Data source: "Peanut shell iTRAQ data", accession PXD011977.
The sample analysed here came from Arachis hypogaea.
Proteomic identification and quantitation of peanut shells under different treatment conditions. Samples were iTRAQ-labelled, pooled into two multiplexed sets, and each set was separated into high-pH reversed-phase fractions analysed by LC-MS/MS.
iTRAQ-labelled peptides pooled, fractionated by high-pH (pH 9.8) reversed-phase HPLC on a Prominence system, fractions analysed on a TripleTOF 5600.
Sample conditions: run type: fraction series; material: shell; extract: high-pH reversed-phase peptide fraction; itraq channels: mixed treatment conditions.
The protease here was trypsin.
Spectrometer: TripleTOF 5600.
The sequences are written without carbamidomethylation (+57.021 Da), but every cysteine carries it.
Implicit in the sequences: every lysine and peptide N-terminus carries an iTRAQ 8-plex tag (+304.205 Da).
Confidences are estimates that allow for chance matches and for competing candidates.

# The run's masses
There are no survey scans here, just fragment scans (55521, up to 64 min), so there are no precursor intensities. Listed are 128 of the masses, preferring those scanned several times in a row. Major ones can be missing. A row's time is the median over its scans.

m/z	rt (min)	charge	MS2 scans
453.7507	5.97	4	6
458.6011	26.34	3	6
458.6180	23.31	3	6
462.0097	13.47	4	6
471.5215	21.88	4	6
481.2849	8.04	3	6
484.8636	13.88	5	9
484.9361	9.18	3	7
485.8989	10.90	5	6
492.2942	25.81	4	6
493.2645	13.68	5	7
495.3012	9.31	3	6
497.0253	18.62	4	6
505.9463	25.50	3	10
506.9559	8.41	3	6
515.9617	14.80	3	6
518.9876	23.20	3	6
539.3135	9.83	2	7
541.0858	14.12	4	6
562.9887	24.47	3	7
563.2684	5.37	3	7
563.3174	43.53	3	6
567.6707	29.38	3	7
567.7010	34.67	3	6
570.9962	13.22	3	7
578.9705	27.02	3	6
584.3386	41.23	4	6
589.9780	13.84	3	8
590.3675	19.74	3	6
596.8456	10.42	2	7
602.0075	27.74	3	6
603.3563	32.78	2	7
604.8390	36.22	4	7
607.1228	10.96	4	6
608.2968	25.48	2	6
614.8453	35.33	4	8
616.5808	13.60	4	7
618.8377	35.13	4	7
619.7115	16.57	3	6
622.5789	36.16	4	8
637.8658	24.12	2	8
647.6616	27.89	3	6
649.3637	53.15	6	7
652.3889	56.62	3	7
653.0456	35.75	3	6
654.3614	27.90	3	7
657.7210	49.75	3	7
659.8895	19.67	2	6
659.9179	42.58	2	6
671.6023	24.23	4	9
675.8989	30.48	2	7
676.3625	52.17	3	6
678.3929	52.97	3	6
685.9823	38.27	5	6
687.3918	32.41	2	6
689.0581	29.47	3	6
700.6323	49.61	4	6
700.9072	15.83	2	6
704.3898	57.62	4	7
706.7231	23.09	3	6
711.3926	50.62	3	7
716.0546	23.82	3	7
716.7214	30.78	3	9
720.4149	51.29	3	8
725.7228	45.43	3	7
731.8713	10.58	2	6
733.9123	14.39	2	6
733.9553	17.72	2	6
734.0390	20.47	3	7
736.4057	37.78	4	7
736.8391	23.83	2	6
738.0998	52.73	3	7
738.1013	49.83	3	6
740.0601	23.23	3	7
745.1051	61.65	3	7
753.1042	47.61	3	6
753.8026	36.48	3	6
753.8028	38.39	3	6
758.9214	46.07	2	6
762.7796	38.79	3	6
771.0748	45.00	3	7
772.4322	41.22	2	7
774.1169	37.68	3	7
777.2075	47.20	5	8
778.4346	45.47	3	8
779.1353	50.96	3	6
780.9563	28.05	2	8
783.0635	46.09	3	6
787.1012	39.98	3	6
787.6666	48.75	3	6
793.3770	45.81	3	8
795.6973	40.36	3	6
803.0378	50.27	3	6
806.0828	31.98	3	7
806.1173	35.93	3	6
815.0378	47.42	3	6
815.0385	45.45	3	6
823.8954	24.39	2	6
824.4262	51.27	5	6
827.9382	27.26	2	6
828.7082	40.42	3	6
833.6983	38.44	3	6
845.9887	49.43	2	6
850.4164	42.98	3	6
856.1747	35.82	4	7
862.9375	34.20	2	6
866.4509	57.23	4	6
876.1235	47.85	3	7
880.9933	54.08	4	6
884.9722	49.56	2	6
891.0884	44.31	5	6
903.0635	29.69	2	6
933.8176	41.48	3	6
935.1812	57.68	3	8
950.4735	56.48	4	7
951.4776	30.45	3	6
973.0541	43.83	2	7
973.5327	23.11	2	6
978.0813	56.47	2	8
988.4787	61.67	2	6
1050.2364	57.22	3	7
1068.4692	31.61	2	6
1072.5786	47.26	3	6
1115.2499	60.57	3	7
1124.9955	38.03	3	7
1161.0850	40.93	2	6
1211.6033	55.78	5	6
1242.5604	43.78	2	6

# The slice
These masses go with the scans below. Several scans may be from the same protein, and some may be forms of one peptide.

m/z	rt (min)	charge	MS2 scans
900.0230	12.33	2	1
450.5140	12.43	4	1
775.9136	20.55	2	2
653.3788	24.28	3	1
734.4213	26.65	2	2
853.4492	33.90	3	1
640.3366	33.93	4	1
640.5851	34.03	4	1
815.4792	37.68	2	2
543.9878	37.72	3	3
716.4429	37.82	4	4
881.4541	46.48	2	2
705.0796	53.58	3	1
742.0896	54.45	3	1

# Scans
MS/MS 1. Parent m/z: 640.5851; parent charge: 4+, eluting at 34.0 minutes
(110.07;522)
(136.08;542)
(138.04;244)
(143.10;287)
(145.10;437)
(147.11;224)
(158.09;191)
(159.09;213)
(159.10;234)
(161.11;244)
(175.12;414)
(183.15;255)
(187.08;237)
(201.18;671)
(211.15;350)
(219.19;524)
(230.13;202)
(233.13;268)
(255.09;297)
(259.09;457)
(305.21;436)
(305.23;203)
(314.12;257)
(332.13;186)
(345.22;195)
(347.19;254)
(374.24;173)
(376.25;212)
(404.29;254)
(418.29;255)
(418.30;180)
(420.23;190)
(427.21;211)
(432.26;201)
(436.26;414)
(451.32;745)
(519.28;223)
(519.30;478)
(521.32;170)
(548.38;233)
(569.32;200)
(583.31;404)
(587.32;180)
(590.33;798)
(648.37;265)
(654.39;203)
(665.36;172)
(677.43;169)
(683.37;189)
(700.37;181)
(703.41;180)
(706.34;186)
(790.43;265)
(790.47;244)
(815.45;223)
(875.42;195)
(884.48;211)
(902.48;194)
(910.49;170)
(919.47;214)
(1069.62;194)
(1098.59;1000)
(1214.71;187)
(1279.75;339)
Likeliest peptide: IMEHSPVPM(ox)SPLESLASSAVR at M+1
Reliability: probable, 95%
Runners-up: none
Fragment assignments: 1098.59 b7 | 590.33 y6 | 110.07 immonium H | 175.12 y1 | 790.43 y8 | 418.29 b1 | 815.45 b4 | 919.47 y9 | 432.26 y4 | 345.22 y3 | 902.48 b5 | 158.09 y1-NH3 | 703.41 y7

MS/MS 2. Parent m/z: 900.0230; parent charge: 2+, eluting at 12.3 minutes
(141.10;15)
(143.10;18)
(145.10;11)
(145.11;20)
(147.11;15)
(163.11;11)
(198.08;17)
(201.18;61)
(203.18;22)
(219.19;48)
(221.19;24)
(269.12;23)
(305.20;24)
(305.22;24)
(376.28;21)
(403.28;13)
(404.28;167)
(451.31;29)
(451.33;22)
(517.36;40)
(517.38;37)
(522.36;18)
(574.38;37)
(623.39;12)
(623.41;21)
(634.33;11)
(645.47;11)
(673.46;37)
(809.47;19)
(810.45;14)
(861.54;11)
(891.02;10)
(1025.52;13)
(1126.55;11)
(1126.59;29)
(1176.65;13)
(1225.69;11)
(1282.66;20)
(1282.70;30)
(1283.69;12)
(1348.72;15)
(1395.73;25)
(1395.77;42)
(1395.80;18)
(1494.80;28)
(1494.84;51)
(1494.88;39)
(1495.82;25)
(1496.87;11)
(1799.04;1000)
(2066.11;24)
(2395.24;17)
Likeliest peptide: VIGVTSEGETAK
Reliability: confident, 99%
Runners-up: none
Fragment assignments: 1799.04 p | 404.28 b1 | 1395.77 y11 | 517.36 b2 | 673.46 b4 | 574.38 b3 | 1126.59 y8 | 451.31 y1 | 623.41 y3 | 376.28 a1 | 1282.66 y10 | 809.47 y5 | 522.36 y2 | 1348.72 b11 | 1176.65 b9 | 861.54 b6 | 891.02 p-H2O 2+

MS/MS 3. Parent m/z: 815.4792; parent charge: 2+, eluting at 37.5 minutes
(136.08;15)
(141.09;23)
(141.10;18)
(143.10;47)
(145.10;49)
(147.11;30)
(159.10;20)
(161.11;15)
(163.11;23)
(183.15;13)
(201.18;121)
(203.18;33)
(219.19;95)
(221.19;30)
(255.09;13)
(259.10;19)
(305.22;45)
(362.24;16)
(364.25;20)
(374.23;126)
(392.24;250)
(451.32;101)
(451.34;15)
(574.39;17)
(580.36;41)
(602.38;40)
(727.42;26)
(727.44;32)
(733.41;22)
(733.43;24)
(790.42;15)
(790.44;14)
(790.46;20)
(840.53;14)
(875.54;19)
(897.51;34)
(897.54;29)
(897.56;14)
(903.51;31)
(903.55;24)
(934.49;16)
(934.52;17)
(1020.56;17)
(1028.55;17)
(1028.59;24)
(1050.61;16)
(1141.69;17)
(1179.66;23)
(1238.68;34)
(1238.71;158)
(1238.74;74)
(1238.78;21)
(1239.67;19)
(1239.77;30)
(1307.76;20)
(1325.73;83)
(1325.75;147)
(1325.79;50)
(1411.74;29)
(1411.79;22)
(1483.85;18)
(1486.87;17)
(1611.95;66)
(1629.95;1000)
Likeliest peptide: SPLMGLFEK
Reliability: confident, 99%
Runners-up: none
Fragment assignments: 1629.95 p | 392.24 b1 | 1238.71 y8 | 451.32 y1 | 305.22 whole tag | 580.36 y2 | 602.38 b3 | 897.54 y5 | 727.42 y3 | 733.43 b4 | 1028.59 y6 | 1179.66 b8 | 364.25 a1 | 574.39 a3 | 1050.61 b7 | 790.44 b5

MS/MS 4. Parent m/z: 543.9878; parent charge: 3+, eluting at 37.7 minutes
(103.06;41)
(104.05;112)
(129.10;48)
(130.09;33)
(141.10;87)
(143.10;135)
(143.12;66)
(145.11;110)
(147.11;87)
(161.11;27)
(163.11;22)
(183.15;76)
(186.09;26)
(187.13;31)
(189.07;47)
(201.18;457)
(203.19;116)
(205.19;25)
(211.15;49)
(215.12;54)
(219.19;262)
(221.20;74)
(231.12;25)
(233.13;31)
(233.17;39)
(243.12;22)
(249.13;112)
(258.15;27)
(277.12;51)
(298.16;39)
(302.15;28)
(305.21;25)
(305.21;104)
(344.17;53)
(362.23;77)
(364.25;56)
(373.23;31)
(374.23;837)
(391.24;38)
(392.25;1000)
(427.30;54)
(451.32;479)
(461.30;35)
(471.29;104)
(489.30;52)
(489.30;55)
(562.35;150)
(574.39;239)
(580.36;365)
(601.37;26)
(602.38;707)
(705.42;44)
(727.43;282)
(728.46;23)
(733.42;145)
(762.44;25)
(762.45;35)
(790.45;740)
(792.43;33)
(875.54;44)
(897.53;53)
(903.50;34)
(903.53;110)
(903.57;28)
The same neutral mass as scan 3, in a different charge state and at about the same time. The peaks in common include that scan's b1, b3, b4, b5, y1, y2, y3 and y5.
Likeliest peptide: SPLMGLFEK
Reliability: confident, 99%
Runners-up: none
Fragment assignments: 392.25 b1 | 790.45 b5 | 602.38 b3 | 451.32 y1 | 580.36 y2 | 727.43 y3 | 574.39 a3 | 562.35 y2-H2O | 733.42 b4 | 249.13 internal FE-CO | 104.05 immonium M | 903.53 b6 | 305.21 whole tag | 471.29 b2-H2O | 183.15 internal PL-CO | 364.25 a1 | 897.53 y5 | 489.30 b2 | 277.12 internal FE | 211.15 internal PL | 189.07 internal MG | 705.42 a4 | 461.30 a2 | 762.45 a5 | 302.15 internal LMG

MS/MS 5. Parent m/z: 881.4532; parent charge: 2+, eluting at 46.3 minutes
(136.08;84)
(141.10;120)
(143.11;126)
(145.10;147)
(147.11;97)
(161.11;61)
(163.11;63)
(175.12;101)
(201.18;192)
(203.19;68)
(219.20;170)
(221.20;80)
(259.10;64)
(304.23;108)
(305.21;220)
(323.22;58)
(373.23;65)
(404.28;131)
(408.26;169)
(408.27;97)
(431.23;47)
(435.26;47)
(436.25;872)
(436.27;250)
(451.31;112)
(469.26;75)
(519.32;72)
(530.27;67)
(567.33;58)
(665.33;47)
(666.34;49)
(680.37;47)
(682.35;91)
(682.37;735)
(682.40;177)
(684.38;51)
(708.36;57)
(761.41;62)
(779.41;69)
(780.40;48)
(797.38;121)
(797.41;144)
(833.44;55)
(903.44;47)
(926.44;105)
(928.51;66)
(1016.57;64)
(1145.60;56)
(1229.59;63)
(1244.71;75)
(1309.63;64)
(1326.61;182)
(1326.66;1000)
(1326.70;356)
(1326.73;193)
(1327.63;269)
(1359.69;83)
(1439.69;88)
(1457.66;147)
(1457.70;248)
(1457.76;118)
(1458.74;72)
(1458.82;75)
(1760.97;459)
Likeliest peptide: MPFGVEN(deam)NVFFR
Reliability: confident, 98%
Runners-up: none
Fragment assignments: 1326.66 y11 | 436.25 b1 | 682.37 y5 | 305.21 whole tag | 408.26 a1 | 797.38 y6 | 926.44 y7 | 175.12 y1 | 469.26 y3 | 1309.63 y11-NH3 | 1229.59 y10 | 665.33 y5-NH3 | 680.37 b3

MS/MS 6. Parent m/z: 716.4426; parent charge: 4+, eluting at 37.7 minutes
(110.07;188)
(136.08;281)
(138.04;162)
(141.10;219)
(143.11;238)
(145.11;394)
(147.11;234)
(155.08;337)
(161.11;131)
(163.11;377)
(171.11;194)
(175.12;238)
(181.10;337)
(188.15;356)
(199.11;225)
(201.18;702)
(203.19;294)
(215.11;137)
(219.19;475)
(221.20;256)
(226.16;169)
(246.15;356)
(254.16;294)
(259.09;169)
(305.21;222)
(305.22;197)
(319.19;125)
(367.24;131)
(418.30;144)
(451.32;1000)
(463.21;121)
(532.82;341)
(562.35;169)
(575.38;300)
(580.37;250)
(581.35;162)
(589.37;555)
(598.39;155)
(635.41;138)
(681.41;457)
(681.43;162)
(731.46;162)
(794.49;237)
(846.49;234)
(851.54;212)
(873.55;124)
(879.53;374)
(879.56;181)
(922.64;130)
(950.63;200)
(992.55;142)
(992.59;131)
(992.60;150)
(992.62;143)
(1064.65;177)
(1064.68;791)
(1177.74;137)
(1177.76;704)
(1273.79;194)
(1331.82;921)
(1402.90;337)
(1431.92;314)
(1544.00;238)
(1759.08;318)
Likeliest peptide: KNVNLPGVIVDLPTLTEK
Reliability: confident, 99%
Runners-up: none
Fragment assignments: 451.32 y1 | 1331.82 b7 | 1064.68 b4 | 681.41 y3 | 879.53 b11 2+ | 580.37 y2 | 1544.00 b9 | 794.49 y4 | 851.54 b2 | 950.63 b3 | 562.35 y2-H2O | 226.16 y1 2+ | 1177.74 b5 | 992.59 y6 | 922.64 a3

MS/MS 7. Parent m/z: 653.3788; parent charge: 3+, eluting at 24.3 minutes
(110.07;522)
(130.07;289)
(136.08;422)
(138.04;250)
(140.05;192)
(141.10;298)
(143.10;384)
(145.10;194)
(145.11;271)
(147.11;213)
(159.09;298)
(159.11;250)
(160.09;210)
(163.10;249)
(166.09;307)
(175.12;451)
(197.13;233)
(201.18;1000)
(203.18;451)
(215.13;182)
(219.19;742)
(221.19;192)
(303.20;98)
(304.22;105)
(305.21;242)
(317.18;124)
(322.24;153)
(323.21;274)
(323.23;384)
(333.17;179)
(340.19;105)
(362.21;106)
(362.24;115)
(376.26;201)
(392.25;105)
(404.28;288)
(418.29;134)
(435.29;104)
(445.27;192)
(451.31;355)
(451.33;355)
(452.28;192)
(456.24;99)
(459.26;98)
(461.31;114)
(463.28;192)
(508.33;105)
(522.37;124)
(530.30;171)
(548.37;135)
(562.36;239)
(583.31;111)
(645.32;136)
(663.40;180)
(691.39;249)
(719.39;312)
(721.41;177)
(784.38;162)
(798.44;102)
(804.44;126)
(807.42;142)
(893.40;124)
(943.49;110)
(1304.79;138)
Likeliest peptide: unidentified

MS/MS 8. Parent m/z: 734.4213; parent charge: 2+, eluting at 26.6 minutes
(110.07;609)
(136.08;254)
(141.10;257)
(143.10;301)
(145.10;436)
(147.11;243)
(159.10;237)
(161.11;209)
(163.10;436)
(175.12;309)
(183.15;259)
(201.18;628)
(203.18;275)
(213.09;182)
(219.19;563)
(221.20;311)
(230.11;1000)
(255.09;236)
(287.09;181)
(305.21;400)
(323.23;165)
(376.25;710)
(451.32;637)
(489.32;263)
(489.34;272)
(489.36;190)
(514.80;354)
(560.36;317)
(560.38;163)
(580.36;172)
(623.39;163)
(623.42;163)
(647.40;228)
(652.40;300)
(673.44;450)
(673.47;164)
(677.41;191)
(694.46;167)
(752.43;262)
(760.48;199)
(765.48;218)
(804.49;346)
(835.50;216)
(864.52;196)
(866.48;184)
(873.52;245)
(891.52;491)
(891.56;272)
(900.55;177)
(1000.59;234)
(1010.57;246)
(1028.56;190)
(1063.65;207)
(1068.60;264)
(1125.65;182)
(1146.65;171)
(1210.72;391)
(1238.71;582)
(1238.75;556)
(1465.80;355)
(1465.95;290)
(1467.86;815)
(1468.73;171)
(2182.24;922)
Likeliest peptide: AIAIMSHPIPN
Reliability: confident, 99%
Runners-up: none
Fragment assignments: 230.11 y2 | 376.25 b1 | 110.07 immonium H | 1238.71 b9 | 891.52 b6 | 673.44 b4 | 1210.72 a9 | 514.80 b7 2+ | 804.49 b5 | 560.36 b3 | 489.34 b2 | 1010.57 b7-H2O | 873.52 b6-H2O | 1125.65 b8 | 213.09 y2-NH3

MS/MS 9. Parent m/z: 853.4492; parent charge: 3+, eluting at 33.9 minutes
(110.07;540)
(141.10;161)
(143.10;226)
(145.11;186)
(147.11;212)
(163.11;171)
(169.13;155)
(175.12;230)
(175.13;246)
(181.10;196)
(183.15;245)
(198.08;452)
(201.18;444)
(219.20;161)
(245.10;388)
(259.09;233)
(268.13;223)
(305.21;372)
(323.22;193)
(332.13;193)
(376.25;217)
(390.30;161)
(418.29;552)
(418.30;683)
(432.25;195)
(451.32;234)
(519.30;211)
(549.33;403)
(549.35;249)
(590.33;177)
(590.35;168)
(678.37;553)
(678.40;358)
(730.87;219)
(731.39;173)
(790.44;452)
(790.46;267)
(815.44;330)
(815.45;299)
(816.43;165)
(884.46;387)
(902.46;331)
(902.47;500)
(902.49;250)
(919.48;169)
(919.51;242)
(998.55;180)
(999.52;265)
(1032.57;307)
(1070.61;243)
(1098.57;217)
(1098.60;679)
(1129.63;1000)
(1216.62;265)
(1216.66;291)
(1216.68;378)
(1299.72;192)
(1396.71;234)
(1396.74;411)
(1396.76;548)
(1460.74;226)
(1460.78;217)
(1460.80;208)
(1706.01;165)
Likeliest peptide: IMEHSPVPM(ox)SPLESLASSAVR
Reliability: confident, 99%
Runners-up: none
Fragment assignments: 1129.63 y11 | 418.30 b1 | 1098.60 b7 | 678.37 b3 | 110.07 immonium H | 902.47 b5 | 790.44 y8 | 1396.74 y14-CH4SO | 549.33 b2 | 884.46 b5-H2O | 305.21 whole tag | 902.46 y9-NH3 | 815.44 b4 | 1032.57 y10 | 1216.66 y12 | 999.52 b6 | 175.12 y1 | 1460.74 y14 | 730.87 y14 2+ | 1098.57 b18-H2O 2+ | 519.30 y5 | 432.25 y4 | 332.13 internal PM(ox)S | 590.33 y6 | 919.48 y9 | 390.30 a1

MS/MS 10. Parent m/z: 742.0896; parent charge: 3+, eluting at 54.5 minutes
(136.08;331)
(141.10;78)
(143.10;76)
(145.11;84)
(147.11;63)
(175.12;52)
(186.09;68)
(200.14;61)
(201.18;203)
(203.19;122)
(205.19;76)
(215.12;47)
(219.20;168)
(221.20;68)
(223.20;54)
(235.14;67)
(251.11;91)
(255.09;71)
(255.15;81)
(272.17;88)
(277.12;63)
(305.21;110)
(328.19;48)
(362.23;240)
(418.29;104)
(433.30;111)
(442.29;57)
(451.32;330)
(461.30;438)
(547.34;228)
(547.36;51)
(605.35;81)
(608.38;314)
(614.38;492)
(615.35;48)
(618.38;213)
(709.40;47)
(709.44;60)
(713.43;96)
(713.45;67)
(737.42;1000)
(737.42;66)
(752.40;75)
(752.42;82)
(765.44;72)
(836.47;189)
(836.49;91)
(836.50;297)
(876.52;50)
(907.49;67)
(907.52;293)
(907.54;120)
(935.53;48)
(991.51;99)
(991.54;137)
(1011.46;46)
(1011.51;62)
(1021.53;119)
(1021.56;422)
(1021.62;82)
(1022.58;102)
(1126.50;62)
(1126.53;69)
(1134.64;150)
Likeliest peptide: GVFEVANLVDYVYK
Reliability: confident, 99%
Runners-up: none
Fragment assignments: 737.42 b4 | 614.38 y2 | 461.30 b2 | 1021.56 b7 | 136.08 immonium Y | 451.32 y1 | 608.38 b3 | 907.52 b6 | 362.23 b1 | 1134.64 b8 | 991.54 y5 | 433.30 a2 | 305.21 whole tag | 836.49 b5 | 186.09 internal AN | 713.45 y3 | 277.12 internal FE | 876.52 y4 | 328.19 internal LVD

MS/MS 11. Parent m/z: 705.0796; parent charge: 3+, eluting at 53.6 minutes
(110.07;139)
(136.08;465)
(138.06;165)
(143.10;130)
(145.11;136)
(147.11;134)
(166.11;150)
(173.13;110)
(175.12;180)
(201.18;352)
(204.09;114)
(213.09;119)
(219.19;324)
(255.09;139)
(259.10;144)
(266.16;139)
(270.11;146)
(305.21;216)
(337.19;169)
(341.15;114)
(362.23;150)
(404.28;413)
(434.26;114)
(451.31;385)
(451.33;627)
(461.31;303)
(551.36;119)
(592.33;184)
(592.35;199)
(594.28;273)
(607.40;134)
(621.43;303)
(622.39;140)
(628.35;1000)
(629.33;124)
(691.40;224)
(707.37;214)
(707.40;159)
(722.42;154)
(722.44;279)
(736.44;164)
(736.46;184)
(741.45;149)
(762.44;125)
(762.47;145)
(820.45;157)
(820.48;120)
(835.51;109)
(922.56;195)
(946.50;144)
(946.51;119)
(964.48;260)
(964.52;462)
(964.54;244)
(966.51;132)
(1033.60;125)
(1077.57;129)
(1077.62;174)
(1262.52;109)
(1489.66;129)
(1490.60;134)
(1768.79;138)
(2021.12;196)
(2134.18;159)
Likeliest peptide: ECILSGLLSVDGLK at M+1
Reliability: confident, 99%
Runners-up: none
Fragment assignments: 964.52 b6 | 621.43 y3 | 594.28 b2 | 305.21 whole tag | 707.37 b3 | 922.56 y6 | 736.44 y4 | 820.45 b4 | 946.50 b6-H2O | 1077.57 b7 | 434.26 b1 | 835.51 y5

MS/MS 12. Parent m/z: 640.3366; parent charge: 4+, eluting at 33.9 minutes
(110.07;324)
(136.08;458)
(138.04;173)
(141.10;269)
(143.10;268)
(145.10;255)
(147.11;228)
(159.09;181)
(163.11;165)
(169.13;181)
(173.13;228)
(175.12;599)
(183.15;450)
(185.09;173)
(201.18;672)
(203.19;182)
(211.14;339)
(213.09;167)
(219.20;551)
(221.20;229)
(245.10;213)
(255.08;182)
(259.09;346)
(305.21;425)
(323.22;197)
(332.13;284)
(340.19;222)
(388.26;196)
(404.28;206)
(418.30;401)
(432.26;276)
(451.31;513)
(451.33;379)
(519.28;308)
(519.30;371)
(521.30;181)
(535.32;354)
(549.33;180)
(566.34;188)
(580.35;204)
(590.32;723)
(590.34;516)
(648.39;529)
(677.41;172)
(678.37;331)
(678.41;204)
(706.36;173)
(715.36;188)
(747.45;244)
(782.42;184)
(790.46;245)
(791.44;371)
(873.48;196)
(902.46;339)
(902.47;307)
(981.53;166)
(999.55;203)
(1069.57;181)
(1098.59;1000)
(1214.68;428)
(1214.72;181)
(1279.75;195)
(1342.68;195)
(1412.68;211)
The same neutral mass as scan 9, at another charge and at about the same time. The peaks in common include scan 9's b2, b3, b5, b7, y1, y4, y6 and y8.
Likeliest peptide: IMEHSPVPM(ox)SPLESLASSAVR
Reliability: confident, 99%
Runners-up: none
Fragment assignments: 1098.59 b7 | 590.32 y6 | 175.12 y1 | 305.21 whole tag | 418.30 b1 | 902.46 y9-NH3 | 678.37 b3 | 110.07 immonium H | 519.28 y5 | 902.47 b5 | 432.26 y4 | 790.46 y8 | 340.19 internal PLE | 1342.68 b9 | 715.36 b10 2+ | 549.33 b2 | 706.36 b10-H2O 2+ | 981.53 b6-H2O

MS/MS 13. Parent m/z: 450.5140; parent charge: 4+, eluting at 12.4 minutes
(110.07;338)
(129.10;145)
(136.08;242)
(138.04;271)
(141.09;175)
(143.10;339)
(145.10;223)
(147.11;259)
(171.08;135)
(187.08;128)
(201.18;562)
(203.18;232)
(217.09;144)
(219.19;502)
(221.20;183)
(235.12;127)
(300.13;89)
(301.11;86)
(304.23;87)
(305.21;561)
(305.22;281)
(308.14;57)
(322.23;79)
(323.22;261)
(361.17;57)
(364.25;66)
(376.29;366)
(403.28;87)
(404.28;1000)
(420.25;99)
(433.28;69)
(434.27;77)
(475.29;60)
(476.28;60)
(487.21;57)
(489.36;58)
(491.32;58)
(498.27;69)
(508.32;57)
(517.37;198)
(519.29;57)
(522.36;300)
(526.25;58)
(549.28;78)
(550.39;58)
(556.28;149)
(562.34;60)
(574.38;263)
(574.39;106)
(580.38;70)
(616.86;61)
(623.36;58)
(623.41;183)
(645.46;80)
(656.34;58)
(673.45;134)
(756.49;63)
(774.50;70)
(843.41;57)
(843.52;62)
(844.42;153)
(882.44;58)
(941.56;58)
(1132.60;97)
Same neutral mass as scan 2, in a different charge state and at about the same time. Shared peaks include scan 2's b1, b3, b4, y2 and y3.
Likeliest peptide: VIGVTSEGETAK
Reliability: confident, 99%
Runners-up: none
Fragment assignments: 404.28 b1 | 376.29 a1 | 522.36 y2 | 517.37 b2 | 623.41 y3 | 673.45 b4 | 574.39 b3 | 645.46 a4 | 774.50 b5 | 756.49 b5-H2O | 843.52 b6-H2O | 489.36 a2

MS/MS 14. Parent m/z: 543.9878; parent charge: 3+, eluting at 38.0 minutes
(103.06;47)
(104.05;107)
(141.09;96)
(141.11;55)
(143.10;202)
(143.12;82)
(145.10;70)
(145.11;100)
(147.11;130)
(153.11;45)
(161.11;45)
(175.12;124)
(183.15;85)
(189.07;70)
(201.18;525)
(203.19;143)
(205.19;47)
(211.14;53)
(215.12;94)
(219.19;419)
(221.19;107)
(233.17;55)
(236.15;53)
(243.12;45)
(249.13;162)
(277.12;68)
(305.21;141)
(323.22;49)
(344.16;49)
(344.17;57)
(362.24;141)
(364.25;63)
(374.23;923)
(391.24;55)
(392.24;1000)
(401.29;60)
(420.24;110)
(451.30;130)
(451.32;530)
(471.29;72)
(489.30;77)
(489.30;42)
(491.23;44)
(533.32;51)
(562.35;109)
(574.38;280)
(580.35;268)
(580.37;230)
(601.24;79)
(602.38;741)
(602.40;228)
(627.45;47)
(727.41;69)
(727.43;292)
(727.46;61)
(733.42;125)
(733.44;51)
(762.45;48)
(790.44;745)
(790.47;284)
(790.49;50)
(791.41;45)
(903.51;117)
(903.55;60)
The same precursor as scan 4 and at about the same time. Recurring here: that scan's b2, b3, b4, b5, b6, y1, y2 and y3.
Likeliest peptide: SPLMGLFEK
Reliability: confident, 99%
Runners-up: none
Fragment assignments: 392.24 b1 | 790.44 b5 | 602.38 b3 | 451.32 y1 | 727.43 y3 | 574.38 a3 | 580.35 y2 | 305.21 whole tag | 733.42 b4 | 903.51 b6 | 562.35 y2-H2O | 104.05 immonium M | 183.15 internal PL-CO | 489.30 b2 | 471.29 b2-H2O | 277.12 internal FE | 364.25 a1 | 211.14 internal PL | 762.45 a5

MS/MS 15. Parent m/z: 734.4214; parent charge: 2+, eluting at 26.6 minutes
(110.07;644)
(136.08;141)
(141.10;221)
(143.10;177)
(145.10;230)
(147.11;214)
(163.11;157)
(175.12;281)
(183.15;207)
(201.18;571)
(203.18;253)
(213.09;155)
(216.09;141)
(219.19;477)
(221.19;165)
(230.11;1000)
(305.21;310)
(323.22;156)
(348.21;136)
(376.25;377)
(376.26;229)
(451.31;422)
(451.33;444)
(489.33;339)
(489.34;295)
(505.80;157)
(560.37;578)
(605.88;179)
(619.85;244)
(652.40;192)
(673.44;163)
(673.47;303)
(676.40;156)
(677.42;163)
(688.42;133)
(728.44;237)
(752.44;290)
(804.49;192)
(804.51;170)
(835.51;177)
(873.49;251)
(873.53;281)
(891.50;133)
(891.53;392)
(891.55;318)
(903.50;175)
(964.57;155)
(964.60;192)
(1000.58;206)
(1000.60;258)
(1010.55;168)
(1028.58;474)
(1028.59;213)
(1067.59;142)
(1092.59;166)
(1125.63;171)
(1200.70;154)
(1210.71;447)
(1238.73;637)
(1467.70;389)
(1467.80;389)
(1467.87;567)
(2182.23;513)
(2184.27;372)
The same precursor as scan 8 and at about the same time. Shared peaks include scan 8's b1, b2, b3, b5, b6, b8, b9 and y2.
Likeliest peptide: AIAIMSHPIPN
Reliability: confident, 99%
Runners-up: none
Fragment assignments: 230.11 y2 | 110.07 immonium H | 1238.73 b9 | 560.37 b3 | 891.53 b6 | 376.25 b1 | 489.33 b2 | 305.21 whole tag | 873.53 b6-H2O | 1028.59 b7 | 1000.58 a7 | 804.49 b5 | 1125.63 b8 | 1092.59 y10 | 505.80 b7-H2O 2+ | 213.09 y2-NH3

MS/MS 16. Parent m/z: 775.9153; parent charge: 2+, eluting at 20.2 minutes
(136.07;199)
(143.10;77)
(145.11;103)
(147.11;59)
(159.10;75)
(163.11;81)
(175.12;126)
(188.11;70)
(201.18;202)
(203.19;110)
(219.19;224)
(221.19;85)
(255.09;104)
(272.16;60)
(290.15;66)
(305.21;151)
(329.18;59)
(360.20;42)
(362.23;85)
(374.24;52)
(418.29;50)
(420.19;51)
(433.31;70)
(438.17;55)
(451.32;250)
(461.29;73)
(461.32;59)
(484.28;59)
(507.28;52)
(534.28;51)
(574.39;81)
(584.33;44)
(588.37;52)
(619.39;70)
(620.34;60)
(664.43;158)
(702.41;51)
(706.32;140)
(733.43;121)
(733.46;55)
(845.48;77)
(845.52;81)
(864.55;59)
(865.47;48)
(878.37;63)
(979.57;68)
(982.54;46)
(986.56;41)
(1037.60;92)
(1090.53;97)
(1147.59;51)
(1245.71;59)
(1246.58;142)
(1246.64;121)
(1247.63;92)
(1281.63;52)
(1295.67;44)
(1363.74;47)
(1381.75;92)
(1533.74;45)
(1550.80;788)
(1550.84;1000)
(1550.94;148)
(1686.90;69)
Likeliest peptide: GVLVGDTWEDR
Reliability: probable, 90%
Runners-up: none
Fragment assignments: 305.21 whole tag | 706.32 y5 | 175.12 y1 | 1090.53 y9 | 362.23 b1 | 574.39 b3 | 845.52 b6 | 433.31 a2 | 290.15 y2 | 878.37 y7

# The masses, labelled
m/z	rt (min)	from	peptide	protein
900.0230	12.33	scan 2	VIGVTSEGETAK	Guanosine nucleotide diphosphate dissociation inhibitor (A0A445DN92)
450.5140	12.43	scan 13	VIGVTSEGETAK	Guanosine nucleotide diphosphate dissociation inhibitor (A0A445DN92)
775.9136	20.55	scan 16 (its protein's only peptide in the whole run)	GVLVGDTWEDR	RING-type E3 ubiquitin transferase (A0A445C2J0) (rests on one peptide)
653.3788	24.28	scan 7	unknown	-
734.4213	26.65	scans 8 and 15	AIAIMSHPIPN	Guanosine nucleotide diphosphate dissociation inhibitor (A0A445DN92)
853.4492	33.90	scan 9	IMEHSPVPM(ox)SPLESLASSAVR	Pyruvate kinase (A0A445DHF2)
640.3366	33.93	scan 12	IMEHSPVPM(ox)SPLESLASSAVR	Pyruvate kinase (A0A445DHF2)
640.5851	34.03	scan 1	IMEHSPVPM(ox)SPLESLASSAVR at M+1	Pyruvate kinase (A0A445DHF2)
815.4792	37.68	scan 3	SPLMGLFEK	Guanosine nucleotide diphosphate dissociation inhibitor (A0A445DN92)
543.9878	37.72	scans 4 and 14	SPLMGLFEK	Guanosine nucleotide diphosphate dissociation inhibitor (A0A445DN92)
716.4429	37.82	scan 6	KNVNLPGVIVDLPTLTEK	Pyruvate kinase (A0A445DHF2)
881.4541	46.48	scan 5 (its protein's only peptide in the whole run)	MPFGVEN(deam)NVFFR	Sulfotransferase domain-containing protein (A0A445ALX6) (rests on one peptide)
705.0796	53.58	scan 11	ECILSGLLSVDGLK at M+1	Guanosine nucleotide diphosphate dissociation inhibitor (A0A445DN92)
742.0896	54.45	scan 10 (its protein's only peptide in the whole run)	GVFEVANLVDYVYK	HMA domain-containing protein (A0A445DTR0) (rests on one peptide)

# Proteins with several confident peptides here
- Scans 1, 6, 9 and 12: 2 peptides of Pyruvate kinase (Ahy_A04g020321, A0A445DHF2). These scans cover residues 173-190 and 365-385 of its 507 residues.
- Scans 2, 3, 4, 8, 11, 13, 14 and 15: 4 peptides of Guanosine nucleotide diphosphate dissociation inhibitor (Ahy_A03g010704, A0A445DN92). These scans cover residues 16-29, 141-149, 279-290 and 314-324 of its 463 residues.